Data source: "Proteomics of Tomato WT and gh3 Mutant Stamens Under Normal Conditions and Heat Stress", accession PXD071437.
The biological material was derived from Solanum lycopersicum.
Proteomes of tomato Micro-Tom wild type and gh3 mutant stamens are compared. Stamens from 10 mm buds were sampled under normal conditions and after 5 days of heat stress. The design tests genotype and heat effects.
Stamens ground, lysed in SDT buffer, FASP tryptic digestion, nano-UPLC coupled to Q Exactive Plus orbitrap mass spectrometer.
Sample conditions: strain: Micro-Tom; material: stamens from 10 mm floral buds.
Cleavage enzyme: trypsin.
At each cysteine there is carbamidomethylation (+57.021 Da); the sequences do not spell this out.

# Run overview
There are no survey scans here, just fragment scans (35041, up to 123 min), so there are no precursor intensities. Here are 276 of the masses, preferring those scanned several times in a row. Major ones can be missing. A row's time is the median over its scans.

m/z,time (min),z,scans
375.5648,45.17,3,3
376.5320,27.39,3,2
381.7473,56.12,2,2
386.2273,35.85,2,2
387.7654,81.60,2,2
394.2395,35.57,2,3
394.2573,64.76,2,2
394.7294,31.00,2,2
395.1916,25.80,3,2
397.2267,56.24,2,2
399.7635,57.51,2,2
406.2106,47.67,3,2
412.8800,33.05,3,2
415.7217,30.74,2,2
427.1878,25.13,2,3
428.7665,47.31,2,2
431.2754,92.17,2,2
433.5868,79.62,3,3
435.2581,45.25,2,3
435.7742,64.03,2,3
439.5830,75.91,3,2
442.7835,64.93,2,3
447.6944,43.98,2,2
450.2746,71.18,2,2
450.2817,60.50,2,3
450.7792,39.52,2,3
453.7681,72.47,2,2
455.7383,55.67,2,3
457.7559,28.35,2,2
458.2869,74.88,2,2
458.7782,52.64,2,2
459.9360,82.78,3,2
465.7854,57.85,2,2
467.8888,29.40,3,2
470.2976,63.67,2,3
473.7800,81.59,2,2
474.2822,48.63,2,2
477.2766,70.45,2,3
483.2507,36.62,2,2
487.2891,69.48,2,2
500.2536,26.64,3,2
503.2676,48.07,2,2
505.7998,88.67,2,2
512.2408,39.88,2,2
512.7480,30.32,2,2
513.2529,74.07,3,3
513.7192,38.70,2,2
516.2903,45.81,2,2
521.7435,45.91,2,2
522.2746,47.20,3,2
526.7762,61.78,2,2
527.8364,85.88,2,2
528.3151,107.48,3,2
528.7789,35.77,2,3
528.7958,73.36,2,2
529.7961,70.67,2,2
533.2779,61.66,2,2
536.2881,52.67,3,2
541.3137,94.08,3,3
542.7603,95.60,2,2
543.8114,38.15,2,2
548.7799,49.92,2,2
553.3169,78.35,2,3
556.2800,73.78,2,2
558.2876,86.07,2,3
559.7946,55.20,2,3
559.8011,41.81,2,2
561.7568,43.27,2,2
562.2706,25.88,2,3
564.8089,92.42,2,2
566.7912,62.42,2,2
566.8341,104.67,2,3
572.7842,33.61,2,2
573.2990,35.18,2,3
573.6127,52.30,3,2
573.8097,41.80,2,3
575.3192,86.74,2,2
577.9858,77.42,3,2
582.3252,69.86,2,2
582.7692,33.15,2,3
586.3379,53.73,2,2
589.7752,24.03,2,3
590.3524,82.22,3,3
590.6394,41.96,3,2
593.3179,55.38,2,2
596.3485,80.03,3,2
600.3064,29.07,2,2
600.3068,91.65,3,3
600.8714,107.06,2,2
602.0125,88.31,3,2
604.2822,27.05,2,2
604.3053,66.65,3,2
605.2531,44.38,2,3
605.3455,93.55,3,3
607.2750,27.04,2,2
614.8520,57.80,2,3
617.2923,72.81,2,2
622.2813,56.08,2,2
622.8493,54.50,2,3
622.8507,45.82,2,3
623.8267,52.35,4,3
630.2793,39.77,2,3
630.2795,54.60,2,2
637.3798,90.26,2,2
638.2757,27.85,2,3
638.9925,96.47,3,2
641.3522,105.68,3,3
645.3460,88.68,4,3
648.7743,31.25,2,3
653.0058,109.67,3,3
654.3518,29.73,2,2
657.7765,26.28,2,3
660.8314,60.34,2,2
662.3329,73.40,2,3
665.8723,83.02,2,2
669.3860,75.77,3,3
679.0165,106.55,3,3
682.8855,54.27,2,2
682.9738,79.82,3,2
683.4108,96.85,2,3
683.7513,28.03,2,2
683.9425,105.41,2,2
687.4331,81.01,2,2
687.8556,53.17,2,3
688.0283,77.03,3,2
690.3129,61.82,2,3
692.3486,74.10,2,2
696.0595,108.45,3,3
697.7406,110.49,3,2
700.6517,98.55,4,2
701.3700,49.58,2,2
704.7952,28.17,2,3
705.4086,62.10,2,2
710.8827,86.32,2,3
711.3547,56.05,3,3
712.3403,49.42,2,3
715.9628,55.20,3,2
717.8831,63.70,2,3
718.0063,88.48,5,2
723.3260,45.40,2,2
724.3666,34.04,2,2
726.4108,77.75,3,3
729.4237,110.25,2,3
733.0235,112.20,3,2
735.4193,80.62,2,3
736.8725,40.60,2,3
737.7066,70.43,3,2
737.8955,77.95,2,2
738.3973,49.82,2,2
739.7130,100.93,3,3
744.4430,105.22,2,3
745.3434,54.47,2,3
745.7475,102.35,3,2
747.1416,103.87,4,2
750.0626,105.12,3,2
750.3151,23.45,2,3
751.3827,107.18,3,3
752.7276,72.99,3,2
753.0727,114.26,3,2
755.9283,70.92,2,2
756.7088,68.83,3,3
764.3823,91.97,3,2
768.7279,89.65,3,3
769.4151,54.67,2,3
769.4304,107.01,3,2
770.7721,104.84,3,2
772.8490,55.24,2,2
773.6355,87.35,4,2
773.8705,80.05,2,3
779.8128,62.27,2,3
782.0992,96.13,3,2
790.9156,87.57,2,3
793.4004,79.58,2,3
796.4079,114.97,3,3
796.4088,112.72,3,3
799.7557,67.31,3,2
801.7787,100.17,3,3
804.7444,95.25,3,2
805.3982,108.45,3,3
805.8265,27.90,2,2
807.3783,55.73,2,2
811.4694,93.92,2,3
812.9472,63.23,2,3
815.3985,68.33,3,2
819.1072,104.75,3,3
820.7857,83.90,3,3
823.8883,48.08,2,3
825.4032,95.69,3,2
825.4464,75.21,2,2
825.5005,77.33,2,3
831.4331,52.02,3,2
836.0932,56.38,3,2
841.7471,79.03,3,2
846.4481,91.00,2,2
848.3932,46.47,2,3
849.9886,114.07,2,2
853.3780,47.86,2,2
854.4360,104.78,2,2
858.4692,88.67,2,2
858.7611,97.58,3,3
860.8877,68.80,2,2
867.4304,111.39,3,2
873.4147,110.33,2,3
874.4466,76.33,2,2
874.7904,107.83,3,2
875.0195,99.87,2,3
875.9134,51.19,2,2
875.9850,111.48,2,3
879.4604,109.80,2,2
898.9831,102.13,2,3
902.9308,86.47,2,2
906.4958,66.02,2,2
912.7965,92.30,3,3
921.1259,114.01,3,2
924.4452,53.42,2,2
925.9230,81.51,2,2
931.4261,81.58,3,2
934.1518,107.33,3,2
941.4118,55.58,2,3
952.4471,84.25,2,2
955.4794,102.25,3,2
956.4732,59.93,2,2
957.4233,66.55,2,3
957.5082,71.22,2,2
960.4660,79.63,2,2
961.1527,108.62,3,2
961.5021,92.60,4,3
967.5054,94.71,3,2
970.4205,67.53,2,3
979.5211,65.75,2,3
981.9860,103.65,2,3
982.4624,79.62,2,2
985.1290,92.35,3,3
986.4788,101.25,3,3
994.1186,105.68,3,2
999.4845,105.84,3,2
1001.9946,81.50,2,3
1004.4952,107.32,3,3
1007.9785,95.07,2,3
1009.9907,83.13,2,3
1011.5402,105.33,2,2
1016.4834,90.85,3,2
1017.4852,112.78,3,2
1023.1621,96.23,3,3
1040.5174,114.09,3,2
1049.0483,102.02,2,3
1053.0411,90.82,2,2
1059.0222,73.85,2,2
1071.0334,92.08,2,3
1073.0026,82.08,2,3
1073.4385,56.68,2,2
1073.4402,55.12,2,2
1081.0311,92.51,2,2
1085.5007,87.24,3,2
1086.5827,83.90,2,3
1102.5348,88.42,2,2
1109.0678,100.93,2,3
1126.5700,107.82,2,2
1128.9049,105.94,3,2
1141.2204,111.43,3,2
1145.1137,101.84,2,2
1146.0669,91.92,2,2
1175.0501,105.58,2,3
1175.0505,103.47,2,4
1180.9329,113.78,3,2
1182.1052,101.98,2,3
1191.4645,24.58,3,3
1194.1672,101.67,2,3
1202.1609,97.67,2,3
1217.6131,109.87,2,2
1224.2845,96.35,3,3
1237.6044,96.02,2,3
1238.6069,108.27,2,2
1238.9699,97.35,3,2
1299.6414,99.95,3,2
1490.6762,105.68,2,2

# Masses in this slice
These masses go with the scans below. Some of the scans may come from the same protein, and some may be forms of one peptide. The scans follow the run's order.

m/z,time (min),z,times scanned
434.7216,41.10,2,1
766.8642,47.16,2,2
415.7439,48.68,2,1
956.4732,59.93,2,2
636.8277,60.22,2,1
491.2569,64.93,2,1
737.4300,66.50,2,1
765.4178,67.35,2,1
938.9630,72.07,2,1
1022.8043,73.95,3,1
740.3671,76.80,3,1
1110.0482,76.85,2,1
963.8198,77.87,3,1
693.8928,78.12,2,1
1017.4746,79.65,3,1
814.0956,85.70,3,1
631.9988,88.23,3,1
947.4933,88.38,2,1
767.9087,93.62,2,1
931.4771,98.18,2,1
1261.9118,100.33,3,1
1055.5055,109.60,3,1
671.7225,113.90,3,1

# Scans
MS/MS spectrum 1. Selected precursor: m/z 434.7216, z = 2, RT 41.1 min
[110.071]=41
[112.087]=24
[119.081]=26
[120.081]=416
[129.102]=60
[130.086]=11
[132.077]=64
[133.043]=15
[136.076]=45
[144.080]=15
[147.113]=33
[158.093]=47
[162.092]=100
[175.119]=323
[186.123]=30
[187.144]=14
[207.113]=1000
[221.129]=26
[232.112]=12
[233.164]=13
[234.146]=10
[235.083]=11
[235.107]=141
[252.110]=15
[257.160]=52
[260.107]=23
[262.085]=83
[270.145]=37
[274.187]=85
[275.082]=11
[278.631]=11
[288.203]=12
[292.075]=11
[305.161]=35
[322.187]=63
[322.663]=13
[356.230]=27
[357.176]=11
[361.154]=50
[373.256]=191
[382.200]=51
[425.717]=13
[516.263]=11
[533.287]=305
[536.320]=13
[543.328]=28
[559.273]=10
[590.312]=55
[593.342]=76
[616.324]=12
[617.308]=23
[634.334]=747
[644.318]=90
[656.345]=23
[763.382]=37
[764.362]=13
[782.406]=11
Top hit: SFTCVVR
Confidence: 99%
Protein: Aconitate hydratase (LOC101254008, A0A3Q7HBK4)
Fragment ions:
a(2)	207.113
y(5)	634.334
imm F	120.081
y(1)	175.119
y(4)	533.287
y(3)	373.256
b(2)	235.107
y(2)	274.187
internal TC	262.085
y(2)-NH3	257.160
y(6)-H2O^2+	382.200
internal TCV	361.154
y(1)-NH3	158.093
y(3)-NH3	356.230
imm R-NH3	112.087
internal CV	260.107
y(5)-NH3	617.308
imm C(cam)	133.043
prec-H2O^2+	425.717
y(5)-H2O	616.324
internal CV-CO	232.112
y(4)-NH3	516.263

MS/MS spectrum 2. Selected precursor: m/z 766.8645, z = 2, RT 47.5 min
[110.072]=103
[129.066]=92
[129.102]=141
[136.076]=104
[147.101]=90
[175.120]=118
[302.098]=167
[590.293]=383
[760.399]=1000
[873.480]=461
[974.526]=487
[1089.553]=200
Top hit: AGEDADTLGLTGQER
Confidence: 99%
Protein: Aconitate hydratase (LOC101254008, A0A3Q7HBK4)
Fragment ions:
y(7)	760.399
y(9)	974.526
y(8)	873.480
y(5)	590.293
y(10)	1089.553
internal GED	302.098
y(1)	175.120
b(2)	129.066

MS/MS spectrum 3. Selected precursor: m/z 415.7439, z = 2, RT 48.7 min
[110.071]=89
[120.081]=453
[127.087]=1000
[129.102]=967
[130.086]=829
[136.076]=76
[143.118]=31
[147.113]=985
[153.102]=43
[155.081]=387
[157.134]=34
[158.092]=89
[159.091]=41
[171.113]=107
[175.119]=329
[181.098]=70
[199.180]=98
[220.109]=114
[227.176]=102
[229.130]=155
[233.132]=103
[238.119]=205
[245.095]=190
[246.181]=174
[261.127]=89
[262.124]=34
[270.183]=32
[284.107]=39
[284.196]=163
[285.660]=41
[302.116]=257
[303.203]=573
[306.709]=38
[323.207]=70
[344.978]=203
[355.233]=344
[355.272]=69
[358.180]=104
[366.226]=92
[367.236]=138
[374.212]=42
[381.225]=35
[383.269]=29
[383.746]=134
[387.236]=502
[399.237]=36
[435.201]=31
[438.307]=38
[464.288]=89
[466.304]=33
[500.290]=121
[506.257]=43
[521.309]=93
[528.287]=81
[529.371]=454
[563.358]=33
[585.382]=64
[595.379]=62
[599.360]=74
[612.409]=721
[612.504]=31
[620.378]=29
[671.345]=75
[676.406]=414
Top hit: GPM[+15.9949]LLGVK
Confidence: 99%
Protein: Aconitate hydratase (LOC101254008, A0A3Q7HBK4)
Fragment ions:
a(2)	127.087
y(1)	147.113
y(1)-H2O	129.102
y(1)-NH3	130.086
y(6)-CH4SO	612.409
y(3)	303.203
y(7)^2+	387.236
y(5)	529.371
y(6)	676.406
b(2)	155.081
y(7)-CH4SO^2+	355.233
b(3)	302.116
b(3)-CH4SO	238.119
internal PM[+15.9949]	245.095
y(2)	246.181
internal LLG	284.196
prec-CH4SO^2+	383.746
a(5)	500.290
internal LG	171.113
internal PM[+15.9949]L	358.180
internal M[+15.9949]L-CO	233.132
internal LL	227.176
internal LL-CO	199.180
b(6)-CH4SO	521.309
internal M[+15.9949]L	261.127
b(5)-CH4SO	464.288
b(5)	528.287
internal M[+15.9949]LL	374.212
b(3)-H2O	284.107
internal LGV	270.183
internal LG-CO	143.118
b(7)-CH4SO	620.378

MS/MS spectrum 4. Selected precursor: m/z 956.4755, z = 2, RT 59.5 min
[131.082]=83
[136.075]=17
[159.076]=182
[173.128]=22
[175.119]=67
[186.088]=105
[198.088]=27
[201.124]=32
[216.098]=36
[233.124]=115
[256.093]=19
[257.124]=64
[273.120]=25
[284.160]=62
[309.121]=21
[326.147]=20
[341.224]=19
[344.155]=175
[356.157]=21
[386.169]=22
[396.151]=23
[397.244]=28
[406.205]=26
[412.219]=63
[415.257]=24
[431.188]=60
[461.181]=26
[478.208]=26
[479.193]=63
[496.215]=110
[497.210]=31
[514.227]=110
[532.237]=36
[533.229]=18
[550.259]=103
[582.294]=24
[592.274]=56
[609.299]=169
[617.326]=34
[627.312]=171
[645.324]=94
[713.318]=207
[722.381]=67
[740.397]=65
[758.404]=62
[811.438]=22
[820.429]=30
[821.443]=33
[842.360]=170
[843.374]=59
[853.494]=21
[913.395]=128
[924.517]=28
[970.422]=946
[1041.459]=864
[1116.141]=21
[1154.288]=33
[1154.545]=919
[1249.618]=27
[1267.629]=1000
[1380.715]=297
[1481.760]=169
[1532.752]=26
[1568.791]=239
Top hit: SAGQSTIILAGAEYGSGSSR
Confidence: 99%
Protein: Aconitate hydratase (LOC101254008, A0A3Q7HBK4)
Fragment ions:
y(13)	1267.629
y(10)	970.422
y(12)	1154.545
y(11)	1041.459
y(14)	1380.715
y(16)	1568.791
y(7)	713.318
b(2)	159.076
b(4)	344.155
b(7)-H2O	627.312
y(8)	842.360
y(15)	1481.760
y(9)	913.395
b(6)-H2O	514.227
internal GQ	186.088
y(6)	550.259
b(7)	645.324
a(2)	131.082
y(1)	175.119
b(8)-H2O	740.397
internal AGQ	257.124
b(8)	758.404
b(5)	431.188
b(3)	216.098
b(6)	532.237
a(7)	617.326
b(10)-H2O	924.517
b(3)-H2O	198.088
y(13)-H2O	1249.618
y(4)	406.205
internal GQS	273.120
internal STII	415.257
b(4)-H2O	326.147
y(6)-NH3	533.229
imm Y	136.075

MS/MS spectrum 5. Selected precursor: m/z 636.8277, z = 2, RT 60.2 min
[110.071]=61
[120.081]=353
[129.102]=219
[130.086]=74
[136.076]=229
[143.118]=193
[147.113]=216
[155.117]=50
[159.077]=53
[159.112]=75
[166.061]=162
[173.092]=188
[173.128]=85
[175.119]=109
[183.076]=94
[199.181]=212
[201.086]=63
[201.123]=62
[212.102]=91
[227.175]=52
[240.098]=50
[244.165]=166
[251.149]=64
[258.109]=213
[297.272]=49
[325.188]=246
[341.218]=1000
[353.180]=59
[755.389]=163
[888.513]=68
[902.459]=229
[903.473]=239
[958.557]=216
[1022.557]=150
Top hit: EAGIFGEEVPPK
Confidence: 99%
Protein: Phosphotransferase (Hxk2, A0A3Q7GWB5)
Fragment ions:
y(3)	341.218
imm F	120.081
y(8)	902.459
y(1)-H2O	129.102
y(1)	147.113
b(3)	258.109
a(2)	173.092
y(2)	244.165
y(7)	755.389
b(2)-H2O	183.076
y(1)-NH3	130.086
b(2)	201.086
b(4)-H2O	353.180
b(3)-H2O	240.098

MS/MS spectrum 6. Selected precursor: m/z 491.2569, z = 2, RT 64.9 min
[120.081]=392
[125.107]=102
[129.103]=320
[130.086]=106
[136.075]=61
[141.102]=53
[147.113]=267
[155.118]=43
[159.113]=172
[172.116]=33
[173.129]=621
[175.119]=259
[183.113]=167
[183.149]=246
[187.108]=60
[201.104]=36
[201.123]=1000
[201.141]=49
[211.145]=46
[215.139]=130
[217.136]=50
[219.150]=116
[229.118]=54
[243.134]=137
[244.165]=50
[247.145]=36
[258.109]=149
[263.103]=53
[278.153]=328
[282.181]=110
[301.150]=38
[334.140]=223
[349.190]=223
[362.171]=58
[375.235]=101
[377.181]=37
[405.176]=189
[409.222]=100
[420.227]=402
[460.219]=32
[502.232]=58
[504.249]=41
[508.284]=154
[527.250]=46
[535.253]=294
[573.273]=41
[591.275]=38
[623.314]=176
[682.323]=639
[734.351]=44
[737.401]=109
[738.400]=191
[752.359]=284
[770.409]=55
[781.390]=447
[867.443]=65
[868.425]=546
Top hit: LSVFDAAMK
Confidence: 99%
Protein: Aconitate hydratase (LOC101254008, A0A3Q7HBK4)
Fragment ions:
b(2)	201.123
y(6)	682.323
a(2)	173.129
y(8)	868.425
y(7)	781.390
y(4)	420.227
imm F	120.081
y(2)	278.153
y(1)-H2O	129.103
y(5)	535.253
y(1)	147.113
internal FDA	334.140
y(3)	349.190
internal FDAA	405.176
internal SV-CO	159.113
b(2)-H2O	183.113
internal DAA	258.109
internal VF-CO	219.150
b(3)-H2O	282.181
y(1)-NH3	130.086
internal SV	187.108
internal VFD	362.171
internal FD	263.103
internal VF	247.145

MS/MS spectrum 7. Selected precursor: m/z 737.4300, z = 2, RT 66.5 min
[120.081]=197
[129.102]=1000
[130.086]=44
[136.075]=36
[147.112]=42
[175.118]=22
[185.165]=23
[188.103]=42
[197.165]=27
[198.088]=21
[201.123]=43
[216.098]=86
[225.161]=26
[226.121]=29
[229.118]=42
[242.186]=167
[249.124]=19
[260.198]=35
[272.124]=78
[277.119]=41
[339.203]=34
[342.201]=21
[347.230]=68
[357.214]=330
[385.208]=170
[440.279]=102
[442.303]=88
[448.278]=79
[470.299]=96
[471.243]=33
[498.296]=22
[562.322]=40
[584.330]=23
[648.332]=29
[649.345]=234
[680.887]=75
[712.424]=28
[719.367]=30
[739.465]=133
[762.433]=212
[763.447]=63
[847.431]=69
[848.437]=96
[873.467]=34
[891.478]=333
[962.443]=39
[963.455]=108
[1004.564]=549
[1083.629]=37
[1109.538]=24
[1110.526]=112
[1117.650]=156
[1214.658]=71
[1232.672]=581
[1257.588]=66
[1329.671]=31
Top hit: LKDILEISNTSLK
Confidence: 99%
Protein: Phosphotransferase (Hxk2, A0A3Q7GWB5)
Fragment ions:
y(1)-H2O	129.102
y(11)	1232.672
y(9)	1004.564
y(8)	891.478
b(3)	357.214
y(6)	649.345
y(7)	762.433
b(2)	242.186
y(10)	1117.650
b(4)	470.299
a(4)	442.303
internal NT	216.098
y(4)	448.278
y(12)^2+	680.887
b(11)	1214.658
y(3)	347.230
y(1)-NH3	130.086
internal IS	201.123
y(1)	147.112
internal NT-CO	188.103
internal DI	229.118
y(5)	562.322
y(2)	260.198
b(3)-H2O	339.203
y(8)-H2O	873.467
internal DILE	471.243
b(6)	712.424
b(2)-NH3	225.161
internal DIL	342.201
internal NT-H2O	198.088

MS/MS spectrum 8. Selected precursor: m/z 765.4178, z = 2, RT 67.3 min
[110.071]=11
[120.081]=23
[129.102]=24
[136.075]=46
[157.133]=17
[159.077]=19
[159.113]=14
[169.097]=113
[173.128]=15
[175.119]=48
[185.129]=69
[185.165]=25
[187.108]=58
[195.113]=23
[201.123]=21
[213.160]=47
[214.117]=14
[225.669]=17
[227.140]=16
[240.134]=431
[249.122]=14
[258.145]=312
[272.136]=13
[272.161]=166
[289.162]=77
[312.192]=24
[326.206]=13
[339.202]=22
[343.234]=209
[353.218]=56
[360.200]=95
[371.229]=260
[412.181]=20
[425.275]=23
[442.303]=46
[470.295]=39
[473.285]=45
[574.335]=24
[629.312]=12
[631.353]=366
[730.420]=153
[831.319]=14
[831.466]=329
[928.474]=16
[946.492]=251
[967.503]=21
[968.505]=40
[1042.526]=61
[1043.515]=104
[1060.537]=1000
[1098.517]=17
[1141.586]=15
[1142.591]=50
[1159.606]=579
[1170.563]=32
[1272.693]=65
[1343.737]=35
Top hit: VSALVNDTVGTLAGGR
Confidence: 99%
Protein: Phosphotransferase (Hxk2, A0A3Q7GWB5)
Fragment ions:
y(11)	1060.537
y(12)	1159.606
b(3)-H2O	240.134
y(7)	631.353
y(9)	831.466
b(3)	258.145
b(4)	371.229
y(10)	946.492
a(4)	343.234
internal SAL	272.161
y(8)	730.420
b(2)-H2O	169.097
y(11)-NH3	1043.515
y(4)	360.200
y(3)	289.162
internal AL	185.129
y(13)	1272.693
y(11)-H2O	1042.526
b(2)	187.108
b(4)-H2O	353.218
y(12)-NH3	1142.591
y(1)	175.119
internal LV	213.160
a(5)	442.303
y(5)	473.285
b(5)	470.295
y(14)	1343.737
internal LV-CO	185.165
y(6)	574.335
internal TV	201.123
internal SA	159.077
internal AL-CO	157.133
internal TV-CO	173.128
y(12)-H2O	1141.586
a(2)	159.113
internal VN	214.117
y(3)-NH3	272.136

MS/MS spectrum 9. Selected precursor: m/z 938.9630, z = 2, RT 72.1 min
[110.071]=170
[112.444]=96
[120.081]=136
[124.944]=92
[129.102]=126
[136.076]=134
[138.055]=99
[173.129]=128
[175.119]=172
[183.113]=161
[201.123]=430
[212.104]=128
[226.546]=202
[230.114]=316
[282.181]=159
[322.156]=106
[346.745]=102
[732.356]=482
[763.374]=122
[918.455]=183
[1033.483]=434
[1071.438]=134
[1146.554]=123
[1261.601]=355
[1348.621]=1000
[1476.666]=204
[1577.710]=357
Top hit: VTVTQSDIDSVAEEVER
Confidence: 99%
Protein: FAD pyrophosphorylase (LOC101259476, A0A3Q7HYN3)
Fragment ions:
y(12)	1348.621
y(6)	732.356
y(9)	1033.483
b(2)	201.123
y(14)	1577.710
y(11)	1261.601
internal TQ	230.114
y(13)	1476.666
y(8)	918.455
y(1)	175.119
b(2)-H2O	183.113
b(3)-H2O	282.181
a(2)	173.129
internal TQ-H2O	212.104
y(10)	1146.554

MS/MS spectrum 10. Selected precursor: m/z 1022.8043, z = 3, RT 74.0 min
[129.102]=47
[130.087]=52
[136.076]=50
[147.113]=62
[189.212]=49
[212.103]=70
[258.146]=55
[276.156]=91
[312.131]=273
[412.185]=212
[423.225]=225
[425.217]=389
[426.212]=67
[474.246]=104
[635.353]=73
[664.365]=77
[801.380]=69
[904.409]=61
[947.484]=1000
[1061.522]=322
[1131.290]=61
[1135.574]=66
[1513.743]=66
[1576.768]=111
Top hit: SSHLPLTQYDNAM[+15.9949]DTDSLNPGEQIFEK
Confidence: 90%
Protein: Phosphotransferase (Hxk2, A0A3Q7GWB5)
Fragment ions:
y(8)	947.484
b(4)	425.217
y(9)	1061.522
b(3)	312.131
y(3)	423.225
internal PGEQ	412.185
y(8)^2+	474.246
y(2)	276.156
y(5)	664.365
b(6)	635.353
internal NP	212.103
y(1)	147.113
y(2)-H2O	258.146
y(1)-NH3	130.087
imm Y	136.076
y(1)-H2O	129.102

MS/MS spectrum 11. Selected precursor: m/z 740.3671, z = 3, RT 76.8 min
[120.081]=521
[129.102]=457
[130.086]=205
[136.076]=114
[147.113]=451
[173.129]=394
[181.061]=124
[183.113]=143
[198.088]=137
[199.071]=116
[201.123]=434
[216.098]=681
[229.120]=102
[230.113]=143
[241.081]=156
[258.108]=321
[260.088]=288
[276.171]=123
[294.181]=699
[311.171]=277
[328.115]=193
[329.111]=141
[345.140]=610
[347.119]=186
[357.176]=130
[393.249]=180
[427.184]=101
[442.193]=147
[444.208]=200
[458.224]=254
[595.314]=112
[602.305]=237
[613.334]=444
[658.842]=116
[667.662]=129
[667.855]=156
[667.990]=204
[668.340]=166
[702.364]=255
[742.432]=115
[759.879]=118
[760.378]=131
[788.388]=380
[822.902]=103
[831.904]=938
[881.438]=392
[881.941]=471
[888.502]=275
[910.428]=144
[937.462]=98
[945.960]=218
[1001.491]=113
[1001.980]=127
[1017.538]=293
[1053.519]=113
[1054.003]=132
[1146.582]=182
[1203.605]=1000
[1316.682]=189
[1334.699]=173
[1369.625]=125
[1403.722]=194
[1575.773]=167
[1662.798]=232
Top hit: ISQEVSGDSLGEEFKGYVFK
Confidence: 99%
Protein: a variant or close relative of 40S ribosomal protein S6 (LOC101258840, A0A3Q7JEJ5)
Fragment ions:
y(10)	1203.605
y(15)^2+	831.904
y(2)	294.181
internal SQ	216.098
internal SQE	345.140
imm F	120.081
y(16)^2+ 13C	881.941
y(1)-H2O	129.102
y(1)	147.113
y(5)	613.334
b(2)	201.123
a(2)	173.129
y(16)^2+	881.438
y(14)^2+	788.388
internal QE	258.108
y(8)	1017.538
internal SGD	260.088
b(3)-H2O	311.171
y(7)	888.502
y(12)^2+	702.364
b(4)	458.224
y(10)^2+	602.305
y(15)	1662.798
y(17)^2+	945.960
y(1)-NH3	130.086
internal SQEV	444.208
y(12)	1403.722
y(11)	1316.682
internal SGDS	347.119
y(9)	1146.582
y(3)	393.249
y(14)	1575.773
b(2)-H2O	183.113
internal QE-CO	230.113
internal SQ-H2O	198.088
y(13)^2+ 13C	760.378
internal QEV	357.176
y(2)-H2O	276.171
y(13)^2+	759.879
y(11)^2+	658.842
imm Y	136.076
y(15)-H2O^2+	822.902
internal EV	229.120

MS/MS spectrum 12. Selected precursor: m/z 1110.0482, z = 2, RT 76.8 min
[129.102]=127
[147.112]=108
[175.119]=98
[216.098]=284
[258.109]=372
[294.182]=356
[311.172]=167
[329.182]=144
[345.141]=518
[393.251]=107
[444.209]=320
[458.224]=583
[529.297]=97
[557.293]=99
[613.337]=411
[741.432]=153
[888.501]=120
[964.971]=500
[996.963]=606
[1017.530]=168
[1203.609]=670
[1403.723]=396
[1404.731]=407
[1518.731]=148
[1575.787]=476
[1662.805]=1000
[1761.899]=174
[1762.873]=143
The same neutral mass as scan 11, in a different charge state and at about the same time. Shared peaks include that scan's y(3), y(5), y(7), y(8), y(10), y(12), y(14) and y(15).
Top hit: ISQEVSGDSLGEEFKGYVFK
Confidence: 99%
Protein: a variant or close relative of 40S ribosomal protein S6 (LOC101258840, A0A3Q7JEJ5)
Fragment ions:
y(15)	1662.805
y(10)	1203.609
b(4)	458.224
internal SQE	345.141
y(14)	1575.787
y(5)	613.337
y(12) 13C	1404.731
y(12)	1403.723
internal QE	258.109
y(2)	294.182
internal SQEV	444.209
internal SQ	216.098
y(8)	1017.530
b(3)-H2O	311.172
y(6)	741.432
y(13)	1518.731
b(3)	329.182
y(1)-H2O	129.102
y(7)	888.501
y(1)	147.112
y(3)	393.251
b(5)	557.293
a(5)	529.297

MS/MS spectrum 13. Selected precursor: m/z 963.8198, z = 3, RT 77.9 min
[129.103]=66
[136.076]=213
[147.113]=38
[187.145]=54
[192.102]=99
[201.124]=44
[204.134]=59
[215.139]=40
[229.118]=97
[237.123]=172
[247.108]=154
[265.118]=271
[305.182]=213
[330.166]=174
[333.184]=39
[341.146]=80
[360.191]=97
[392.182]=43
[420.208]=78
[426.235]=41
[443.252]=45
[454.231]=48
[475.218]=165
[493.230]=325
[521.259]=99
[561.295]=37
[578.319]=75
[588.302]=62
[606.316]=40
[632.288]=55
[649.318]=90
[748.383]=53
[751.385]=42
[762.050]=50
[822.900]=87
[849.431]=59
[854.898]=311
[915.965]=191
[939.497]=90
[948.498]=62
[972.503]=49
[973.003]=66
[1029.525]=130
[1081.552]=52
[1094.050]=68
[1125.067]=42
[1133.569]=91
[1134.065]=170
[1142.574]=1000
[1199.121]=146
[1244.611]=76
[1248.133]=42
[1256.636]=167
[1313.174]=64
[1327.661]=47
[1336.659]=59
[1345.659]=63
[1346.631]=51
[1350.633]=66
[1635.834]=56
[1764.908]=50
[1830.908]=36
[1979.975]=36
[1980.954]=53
Top hit: YTIDLPENISEIRPGQDVTVQTDTGK
Confidence: 99%
Protein: Aconitate hydratase (LOC101254008, A0A3Q7HBK4)
Fragment ions:
y(21)^2+	1142.574
b(4)	493.230
b(2)	265.118
imm Y	136.076
y(3)	305.182
y(17)^2+	915.965
internal TID	330.166
a(2)	237.123
y(21)-NH3^2+	1134.065
y(23)^2+	1256.636
b(4)-H2O	475.218
b(2)-H2O	247.108
y(22)^2+	1199.121
y(19)^2+	1029.525
y(5)	521.259
internal ID	229.118
b(3)-H2O	360.191
y(21)-H2O^2+	1133.569
y(6)	649.318
internal PEN	341.146
y(4)	420.208
a(5)	578.319
y(20)^2+	1094.050
y(1)-H2O	129.103
y(18)^2+ 13C	973.003
y(24)^2+	1313.174
y(13)	1345.659
b(5)-H2O	588.302
y(9)	948.498
y(2)	204.134
y(8)	849.431
y(6)-NH3	632.288
internal TI-CO	187.145
y(7)	748.383
y(18)^2+	972.503
internal LPEN	454.231
y(13)-H2O	1327.661
internal TIDL	443.252
internal IS	201.124
y(14)^2+	751.385
b(5)	606.316
internal TI	215.139
y(1)	147.113
y(17)	1830.908

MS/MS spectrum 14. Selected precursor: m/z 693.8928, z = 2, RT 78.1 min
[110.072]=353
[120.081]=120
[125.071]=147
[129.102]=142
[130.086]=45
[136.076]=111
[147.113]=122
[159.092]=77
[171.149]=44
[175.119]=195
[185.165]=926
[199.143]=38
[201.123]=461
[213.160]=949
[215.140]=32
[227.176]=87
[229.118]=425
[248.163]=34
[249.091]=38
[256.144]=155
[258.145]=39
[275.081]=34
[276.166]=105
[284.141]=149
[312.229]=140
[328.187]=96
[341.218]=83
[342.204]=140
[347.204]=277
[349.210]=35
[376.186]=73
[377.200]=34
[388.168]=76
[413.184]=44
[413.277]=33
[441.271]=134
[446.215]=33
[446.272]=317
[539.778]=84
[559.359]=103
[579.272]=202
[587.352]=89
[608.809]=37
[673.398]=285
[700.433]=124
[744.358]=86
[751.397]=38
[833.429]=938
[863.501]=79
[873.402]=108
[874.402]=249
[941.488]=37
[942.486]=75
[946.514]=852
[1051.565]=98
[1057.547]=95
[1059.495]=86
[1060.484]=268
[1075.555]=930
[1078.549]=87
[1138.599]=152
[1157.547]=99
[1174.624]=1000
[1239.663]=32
Top hit: LVVELCNIVATR
Confidence: 99%
Protein: Phosphotransferase (Hxk2, A0A3Q7GWB5)
Fragment ions:
y(10)	1174.624
b(2)	213.160
y(7)	833.429
y(9)	1075.555
a(2)	185.165
y(8)	946.514
internal VE-CO	201.123
internal VE	229.118
y(4)	446.272
y(6)	673.398
y(3)	347.204
y(1)	175.119
b(3)	312.229
internal VEL	342.204
b(4)	441.271
y(2)	276.166
y(5)	559.359
internal VVE	328.187
y(9)-H2O	1057.547
internal LCN	388.168
internal VV-CO	171.149
internal VV	199.143
internal CN	275.081
a(4)	413.277

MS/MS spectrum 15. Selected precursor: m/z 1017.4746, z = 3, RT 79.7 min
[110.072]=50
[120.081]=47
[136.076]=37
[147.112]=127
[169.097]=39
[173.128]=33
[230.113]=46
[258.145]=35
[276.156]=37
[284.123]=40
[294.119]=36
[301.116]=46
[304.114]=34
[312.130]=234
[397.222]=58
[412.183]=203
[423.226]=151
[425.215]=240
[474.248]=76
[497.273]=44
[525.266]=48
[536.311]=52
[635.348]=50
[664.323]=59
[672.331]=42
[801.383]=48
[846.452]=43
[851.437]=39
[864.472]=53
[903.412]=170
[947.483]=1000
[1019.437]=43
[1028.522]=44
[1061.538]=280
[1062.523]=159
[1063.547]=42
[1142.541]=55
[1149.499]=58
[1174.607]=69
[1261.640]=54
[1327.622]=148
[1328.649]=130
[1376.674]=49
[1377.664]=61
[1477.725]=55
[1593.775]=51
Against scan 10, this peptide measures about 15.99 Da lighter. Recurring here: that scan's b(4), b(6), y(1), y(2), y(3), y(8), y(8)^2+ and y(9).
Top hit: SSHLPLTQYDNAMDTDSLNPGEQIFEK
Confidence: 99%
Protein: Phosphotransferase (Hxk2, A0A3Q7GWB5)
Fragment ions:
y(8)	947.483
y(9)	1061.538
b(4)	425.215
b(3)	312.130
internal PGEQ	412.183
y(3)	423.226
b(12)	1327.622
y(1)	147.112
y(8)^2+	474.248
y(10)	1174.607
b(12)^2+	664.323
y(20)-NH3^2+	1149.499
a(4)	397.222
b(10)	1142.541
y(13)	1477.725
y(11)	1261.640
b(8)	864.472
y(4)	536.311
imm H	110.072
b(6)	635.348
y(12)	1376.674
internal PGEQI	525.266
imm F	120.081
internal TQ	230.113
internal DNA	301.116
b(8)-H2O	846.452
internal PGE	284.123
y(2)	276.156
imm Y	136.076
b(3)-H2O	294.119
y(2)-H2O	258.145
internal TDS	304.114

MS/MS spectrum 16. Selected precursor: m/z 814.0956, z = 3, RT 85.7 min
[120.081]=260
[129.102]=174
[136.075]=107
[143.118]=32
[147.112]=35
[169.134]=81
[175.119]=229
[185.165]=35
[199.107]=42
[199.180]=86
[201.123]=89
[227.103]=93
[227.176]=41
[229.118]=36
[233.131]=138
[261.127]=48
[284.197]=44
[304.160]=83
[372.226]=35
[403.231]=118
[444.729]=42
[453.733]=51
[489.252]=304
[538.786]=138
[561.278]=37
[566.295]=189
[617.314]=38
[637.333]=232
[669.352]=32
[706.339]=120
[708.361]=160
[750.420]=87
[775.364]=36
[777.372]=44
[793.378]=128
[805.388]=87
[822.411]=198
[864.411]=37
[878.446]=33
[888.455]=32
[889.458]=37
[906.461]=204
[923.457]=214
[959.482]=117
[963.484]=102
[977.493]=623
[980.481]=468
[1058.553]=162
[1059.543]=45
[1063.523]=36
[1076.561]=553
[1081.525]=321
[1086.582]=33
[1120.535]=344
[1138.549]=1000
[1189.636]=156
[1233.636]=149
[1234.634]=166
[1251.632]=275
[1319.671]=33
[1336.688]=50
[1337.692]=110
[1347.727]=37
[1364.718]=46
Top hit: FTDKDVSIAVILGTGTNAAYVER
Confidence: 99%
Protein: Phosphotransferase (Hxk2, A0A3Q7GWB5)
Fragment ions:
y(11)	1138.549
b(9)	977.493
b(10)	1076.561
y(9)	980.481
y(11)-H2O	1120.535
y(10)	1081.525
b(9)^2+	489.252
y(12)	1251.632
imm F	120.081
y(5)	637.333
y(1)	175.119
y(8)	923.457
b(8)	906.461
y(7)	822.411
y(4)	566.295
y(12)-H2O 13C	1234.634
b(10)-H2O	1058.553
y(6)	708.361
b(11)	1189.636
y(12)-H2O	1233.636
b(10)^2+	538.786
b(7)	793.378
b(6)	706.339
y(3)	403.231
b(9)-H2O	959.482
imm Y	136.075
internal SI	201.123
y(7)-NH3	805.388
internal IL-CO	199.180
y(2)	304.160
b(8)^2+	453.733
y(13)	1364.718
b(10)-NH3	1059.543
internal IAV	284.197
b(8)-H2O^2+	444.729
internal IL	227.176
y(12)-H2O^2+	617.314
b(8)-H2O 13C	889.458
internal VE	229.118
y(10)-H2O	1063.523
b(7)-H2O	775.364
b(8)-H2O	888.455

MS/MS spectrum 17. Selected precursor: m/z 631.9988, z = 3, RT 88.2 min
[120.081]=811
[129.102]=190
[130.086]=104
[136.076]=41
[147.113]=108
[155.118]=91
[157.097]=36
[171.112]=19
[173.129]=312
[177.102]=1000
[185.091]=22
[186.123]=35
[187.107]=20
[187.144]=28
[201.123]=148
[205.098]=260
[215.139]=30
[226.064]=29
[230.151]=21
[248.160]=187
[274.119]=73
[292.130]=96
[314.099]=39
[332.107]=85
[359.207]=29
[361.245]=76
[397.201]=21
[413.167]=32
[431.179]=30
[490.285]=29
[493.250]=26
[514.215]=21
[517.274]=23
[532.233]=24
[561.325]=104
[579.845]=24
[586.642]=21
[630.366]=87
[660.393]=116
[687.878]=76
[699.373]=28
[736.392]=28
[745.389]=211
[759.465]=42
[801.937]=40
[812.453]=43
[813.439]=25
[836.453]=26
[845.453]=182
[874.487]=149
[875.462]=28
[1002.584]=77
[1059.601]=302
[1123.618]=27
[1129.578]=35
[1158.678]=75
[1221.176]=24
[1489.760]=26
Top hit: GFSIDDTVGKDVVAELTK
Confidence: 99%
Protein: Phosphotransferase (Hxk2, A0A3Q7GWB5)
Fragment ions:
a(2)	177.102
imm F	120.081
internal SI-CO	173.129
y(10)	1059.601
b(2)	205.098
y(14)^2+	745.389
y(1)-H2O	129.102
y(2)	248.160
y(16)^2+	845.453
y(8)	874.487
internal SI	201.123
y(6)	660.393
y(1)	147.113
y(5)	561.325
y(1)-NH3	130.086
b(3)	292.130
y(12)^2+	630.366
internal DDT	332.107
y(9)	1002.584
y(3)	361.245
y(13)^2+	687.878
y(11)	1158.678
b(3)-H2O	274.119
y(7)	759.465
y(15)^2+	801.937
internal DDT-H2O	314.099
internal VG	157.097
internal GK	186.123
internal SIDD	431.179
internal LT	215.139
y(4)	490.285
y(14)-H2O^2+	736.392
internal LT-CO	187.144
y(16)-H2O^2+	836.453
y(14)	1489.760
y(11)^2+	579.845
y(2)-H2O	230.151
internal VA	171.112

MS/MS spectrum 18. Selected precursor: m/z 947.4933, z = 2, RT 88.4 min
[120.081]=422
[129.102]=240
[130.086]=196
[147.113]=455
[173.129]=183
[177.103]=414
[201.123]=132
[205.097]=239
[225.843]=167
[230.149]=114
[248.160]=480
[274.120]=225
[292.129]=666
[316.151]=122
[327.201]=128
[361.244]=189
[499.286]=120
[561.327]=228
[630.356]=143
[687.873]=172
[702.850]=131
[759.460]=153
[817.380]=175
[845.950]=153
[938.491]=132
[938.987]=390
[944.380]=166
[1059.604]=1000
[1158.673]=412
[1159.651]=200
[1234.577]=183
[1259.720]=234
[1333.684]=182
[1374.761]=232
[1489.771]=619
Same neutral mass as scan 17, in a different charge state and at about the same time. The peaks in common include that scan's y(2), y(3), y(5), y(7), y(10), y(11), y(13)^2+ and y(14).
Top hit: GFSIDDTVGKDVVAELTK
Confidence: 99%
Protein: Phosphotransferase (Hxk2, A0A3Q7GWB5)
Fragment ions:
y(10)	1059.604
b(3)	292.129
y(14)	1489.771
y(2)	248.160
y(1)	147.113
imm F	120.081
a(2)	177.103
y(11)	1158.673
prec-NH3^2+	938.987
y(1)-H2O	129.102
b(2)	205.097
y(12)	1259.720
y(5)	561.327
b(3)-H2O	274.120
y(1)-NH3	130.086
y(3)	361.244
internal SI-CO	173.129
b(8)-H2O	817.380
y(13)^2+	687.873
y(7)	759.460
internal SI	201.123
prec-H2O^2+	938.491
b(14)^2+	702.850
internal SID	316.151
y(2)-H2O	230.149

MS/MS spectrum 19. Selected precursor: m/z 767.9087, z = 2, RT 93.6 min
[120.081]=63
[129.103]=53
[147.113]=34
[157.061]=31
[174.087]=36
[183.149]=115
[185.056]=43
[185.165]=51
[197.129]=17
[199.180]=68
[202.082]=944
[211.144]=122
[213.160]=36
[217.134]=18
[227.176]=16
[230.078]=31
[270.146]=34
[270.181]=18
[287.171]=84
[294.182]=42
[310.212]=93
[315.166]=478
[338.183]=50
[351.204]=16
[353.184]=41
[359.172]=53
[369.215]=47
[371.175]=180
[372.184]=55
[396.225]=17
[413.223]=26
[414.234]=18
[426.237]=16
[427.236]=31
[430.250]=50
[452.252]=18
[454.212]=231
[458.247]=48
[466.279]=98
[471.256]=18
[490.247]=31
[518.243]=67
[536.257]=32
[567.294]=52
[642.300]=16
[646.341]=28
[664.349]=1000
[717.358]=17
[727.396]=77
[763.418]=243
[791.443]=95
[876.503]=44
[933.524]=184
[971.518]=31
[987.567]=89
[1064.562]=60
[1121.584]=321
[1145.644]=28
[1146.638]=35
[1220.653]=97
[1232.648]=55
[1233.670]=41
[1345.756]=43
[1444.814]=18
Top hit: SNLVGMGIVPLCFK
Confidence: 99%
Protein: Aconitate hydratase (LOC101254008, A0A3Q7HBK4)
Fragment ions:
y(5)	664.349
b(2)	202.082
b(3)	315.166
y(10)	1121.584
y(6)	763.418
y(3)	454.212
y(8)	933.524
internal PLC	371.175
internal PL	211.144
internal PL-CO	183.149
y(11)	1220.653
internal IVP	310.212
a(3)	287.171
internal PLCF	518.243
imm F	120.081
y(9)	1064.562
y(1)-H2O	129.103
internal GMGI	359.172
y(4)	567.294
internal LV-CO	185.165
y(7)	876.503
b(2)-NH3	185.056
y(2)	294.182
a(2)	174.087
internal LV	213.160
y(1)	147.113
b(4)	414.234
b(5)	471.256
internal LVG	270.181
internal VP	197.129
b(4)-H2O	396.225

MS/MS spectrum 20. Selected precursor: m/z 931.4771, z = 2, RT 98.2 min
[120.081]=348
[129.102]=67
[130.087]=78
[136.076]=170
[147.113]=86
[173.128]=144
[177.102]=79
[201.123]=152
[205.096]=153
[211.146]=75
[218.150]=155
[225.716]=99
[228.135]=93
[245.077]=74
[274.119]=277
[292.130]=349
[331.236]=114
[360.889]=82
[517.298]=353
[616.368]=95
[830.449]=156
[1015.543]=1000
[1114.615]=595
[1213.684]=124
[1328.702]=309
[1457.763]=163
Top hit: GFSIEDVVGQDVVGELAK
Confidence: 99%
Protein: a variant or close relative of Phosphotransferase (Hxk2, A0A3Q7GWB5)
Fragment ions:
y(10)	1015.543
y(11)	1114.615
y(5)	517.298
b(3)	292.130
imm F	120.081
y(13)	1328.702
b(3)-H2O	274.119
y(14)	1457.763
y(8)	830.449
y(2)	218.150
b(2)	205.096
y(2)-NH3	201.123
y(12)	1213.684
y(3)	331.236
y(6)	616.368
y(1)	147.113
a(2)	177.102
y(1)-NH3	130.087
internal ED	245.077
y(1)-H2O	129.102

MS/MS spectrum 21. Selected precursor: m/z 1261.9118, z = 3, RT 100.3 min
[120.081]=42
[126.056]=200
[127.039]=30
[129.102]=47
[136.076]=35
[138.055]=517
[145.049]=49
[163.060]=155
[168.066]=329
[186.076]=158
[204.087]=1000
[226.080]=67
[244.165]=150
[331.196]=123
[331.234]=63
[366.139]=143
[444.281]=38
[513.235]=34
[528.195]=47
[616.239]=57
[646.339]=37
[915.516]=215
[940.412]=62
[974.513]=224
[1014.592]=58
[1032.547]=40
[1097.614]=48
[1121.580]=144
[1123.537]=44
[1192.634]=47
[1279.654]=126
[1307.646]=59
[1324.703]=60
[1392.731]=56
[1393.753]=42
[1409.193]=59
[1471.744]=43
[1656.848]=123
Top hit: unknown

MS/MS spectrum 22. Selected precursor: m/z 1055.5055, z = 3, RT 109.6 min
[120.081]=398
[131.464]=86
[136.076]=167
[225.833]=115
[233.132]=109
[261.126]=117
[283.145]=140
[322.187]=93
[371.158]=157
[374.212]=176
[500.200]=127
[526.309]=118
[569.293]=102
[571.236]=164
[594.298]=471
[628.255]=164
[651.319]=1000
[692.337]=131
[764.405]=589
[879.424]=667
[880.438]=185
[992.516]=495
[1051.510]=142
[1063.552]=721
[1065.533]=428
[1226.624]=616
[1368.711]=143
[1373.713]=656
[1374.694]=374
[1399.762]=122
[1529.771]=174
Top hit: M[+15.9949]LISYVDNLPTGDEAGVFYALDLGGTNFR
Confidence: 90%
Protein: Phosphotransferase (Hxk2, A0A3Q7GWB5)
Fragment ions:
y(6)	651.319
y(10)	1063.552
y(8)	879.424
y(11)	1226.624
y(7)	764.405
y(9)	992.516
y(5)	594.298
b(9)	1065.533
imm F	120.081
b(3)	374.212
y(14)	1529.771
imm Y	136.076
internal PTGDEA	571.236
internal PTGD	371.158
internal PTGDE	500.200
b(2)	261.126
a(2)	233.132
y(2)	322.187

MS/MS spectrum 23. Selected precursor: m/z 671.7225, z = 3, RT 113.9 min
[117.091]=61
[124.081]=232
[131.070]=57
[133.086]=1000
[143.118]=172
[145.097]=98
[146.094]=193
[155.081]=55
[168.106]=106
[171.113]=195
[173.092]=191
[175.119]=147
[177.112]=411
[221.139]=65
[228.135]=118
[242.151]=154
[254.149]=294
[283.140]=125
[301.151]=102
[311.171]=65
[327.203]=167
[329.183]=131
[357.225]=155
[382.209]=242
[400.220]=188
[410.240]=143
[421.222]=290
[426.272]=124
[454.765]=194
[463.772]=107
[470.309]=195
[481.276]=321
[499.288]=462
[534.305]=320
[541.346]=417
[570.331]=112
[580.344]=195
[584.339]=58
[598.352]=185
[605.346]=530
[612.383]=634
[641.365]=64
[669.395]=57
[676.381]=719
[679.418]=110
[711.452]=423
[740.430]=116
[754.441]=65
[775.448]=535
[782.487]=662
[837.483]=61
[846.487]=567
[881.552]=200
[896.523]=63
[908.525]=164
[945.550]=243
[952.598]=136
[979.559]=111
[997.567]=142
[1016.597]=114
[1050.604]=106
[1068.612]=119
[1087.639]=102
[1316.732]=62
Top hit: ATVGAVVVGTAAAVAVAALVM[+15.9949]R
Confidence: 99%
Protein: Phosphotransferase (Hxk2, A0A3Q7GWB5)
Fragment ions:
y(6)	676.381
y(8)-CH4SO	782.487
y(6)-CH4SO	612.383
y(8)	846.487
y(7)	775.448
y(5)	605.346
b(6)	499.288
y(7)-CH4SO	711.452
y(5)-CH4SO	541.346
b(6)-H2O	481.276
y(4)	534.305
b(3)-H2O	254.149
y(3)	421.222
y(9)	945.550
b(5)-H2O	382.209
y(9)-CH4SO	881.552
y(4)-CH4SO	470.309
internal AV	171.113
b(7)-H2O	580.344
b(2)	173.092
b(5)	400.220
b(7)	598.352
internal AV-CO	143.118
internal VGAV	327.203
b(11)-H2O	908.525
y(3)-CH4SO	357.225
internal AAV	242.151
y(1)	175.119
b(12)	997.567
y(10)-CH4SO	952.598
b(4)	329.183
b(13)	1068.612
internal VGA	228.135
y(10)	1016.597
b(12)-H2O	979.559
b(8)-H2O	679.418
b(13)-H2O	1050.604
y(11)	1087.639
internal GTAA	301.151
a(2)	145.097
b(4)-H2O	311.171
b(9)	754.441
y(14)	1316.732
b(10)-H2O	837.483
b(2)-H2O	155.081

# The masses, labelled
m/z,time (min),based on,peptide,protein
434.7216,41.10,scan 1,SFTCVVR,Aconitate hydratase (A0A3Q7HBK4)
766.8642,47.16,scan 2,AGEDADTLGLTGQER,Aconitate hydratase (A0A3Q7HBK4)
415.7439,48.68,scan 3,GPM[+15.9949]LLGVK,Aconitate hydratase (A0A3Q7HBK4)
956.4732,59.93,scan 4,SAGQSTIILAGAEYGSGSSR,Aconitate hydratase (A0A3Q7HBK4)
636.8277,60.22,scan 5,EAGIFGEEVPPK,Hxk2
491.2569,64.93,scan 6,LSVFDAAMK,Aconitate hydratase (A0A3Q7HBK4)
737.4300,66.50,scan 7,LKDILEISNTSLK,Hxk2
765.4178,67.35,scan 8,VSALVNDTVGTLAGGR,Hxk2
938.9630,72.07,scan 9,VTVTQSDIDSVAEEVER,FAD pyrophosphorylase (A0A3Q7HYN3)
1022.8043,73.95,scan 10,SSHLPLTQYDNAM[+15.9949]DTDSLNPGEQIFEK,Hxk2
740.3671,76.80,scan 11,ISQEVSGDSLGEEFKGYVFK,a variant or close relative of 40S ribosomal protein S6 (A0A3Q7JEJ5)
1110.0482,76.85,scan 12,ISQEVSGDSLGEEFKGYVFK,a variant or close relative of 40S ribosomal protein S6 (A0A3Q7JEJ5)
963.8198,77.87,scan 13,YTIDLPENISEIRPGQDVTVQTDTGK,Aconitate hydratase (A0A3Q7HBK4)
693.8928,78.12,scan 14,LVVELCNIVATR,Hxk2
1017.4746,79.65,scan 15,SSHLPLTQYDNAMDTDSLNPGEQIFEK,Hxk2
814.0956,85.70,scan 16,FTDKDVSIAVILGTGTNAAYVER,Hxk2
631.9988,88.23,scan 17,GFSIDDTVGKDVVAELTK,Hxk2
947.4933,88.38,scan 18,GFSIDDTVGKDVVAELTK,Hxk2
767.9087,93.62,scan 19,SNLVGMGIVPLCFK,Aconitate hydratase (A0A3Q7HBK4)
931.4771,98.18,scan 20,GFSIEDVVGQDVVGELAK,a variant or close relative of Hxk2
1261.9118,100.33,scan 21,no label,-
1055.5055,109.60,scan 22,M[+15.9949]LISYVDNLPTGDEAGVFYALDLGGTNFR,Hxk2
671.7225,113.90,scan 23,ATVGAVVVGTAAAVAVAALVM[+15.9949]R,Hxk2

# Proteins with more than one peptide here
- Scans 1, 2, 3, 4, 6, 13 and 19: 7 peptides of Aconitate hydratase (LOC101254008, A0A3Q7HBK4). These scans cover residues 852-860, 863-882, 888-895 and 908-969 of its 995 residues.
- Scans 5, 7, 8, 10, 14, 15, 16, 17, 18, 20, 22 and 23: 10 peptides of Phosphotransferase (Hxk2, A0A3Q7GWB5) or of its close relatives.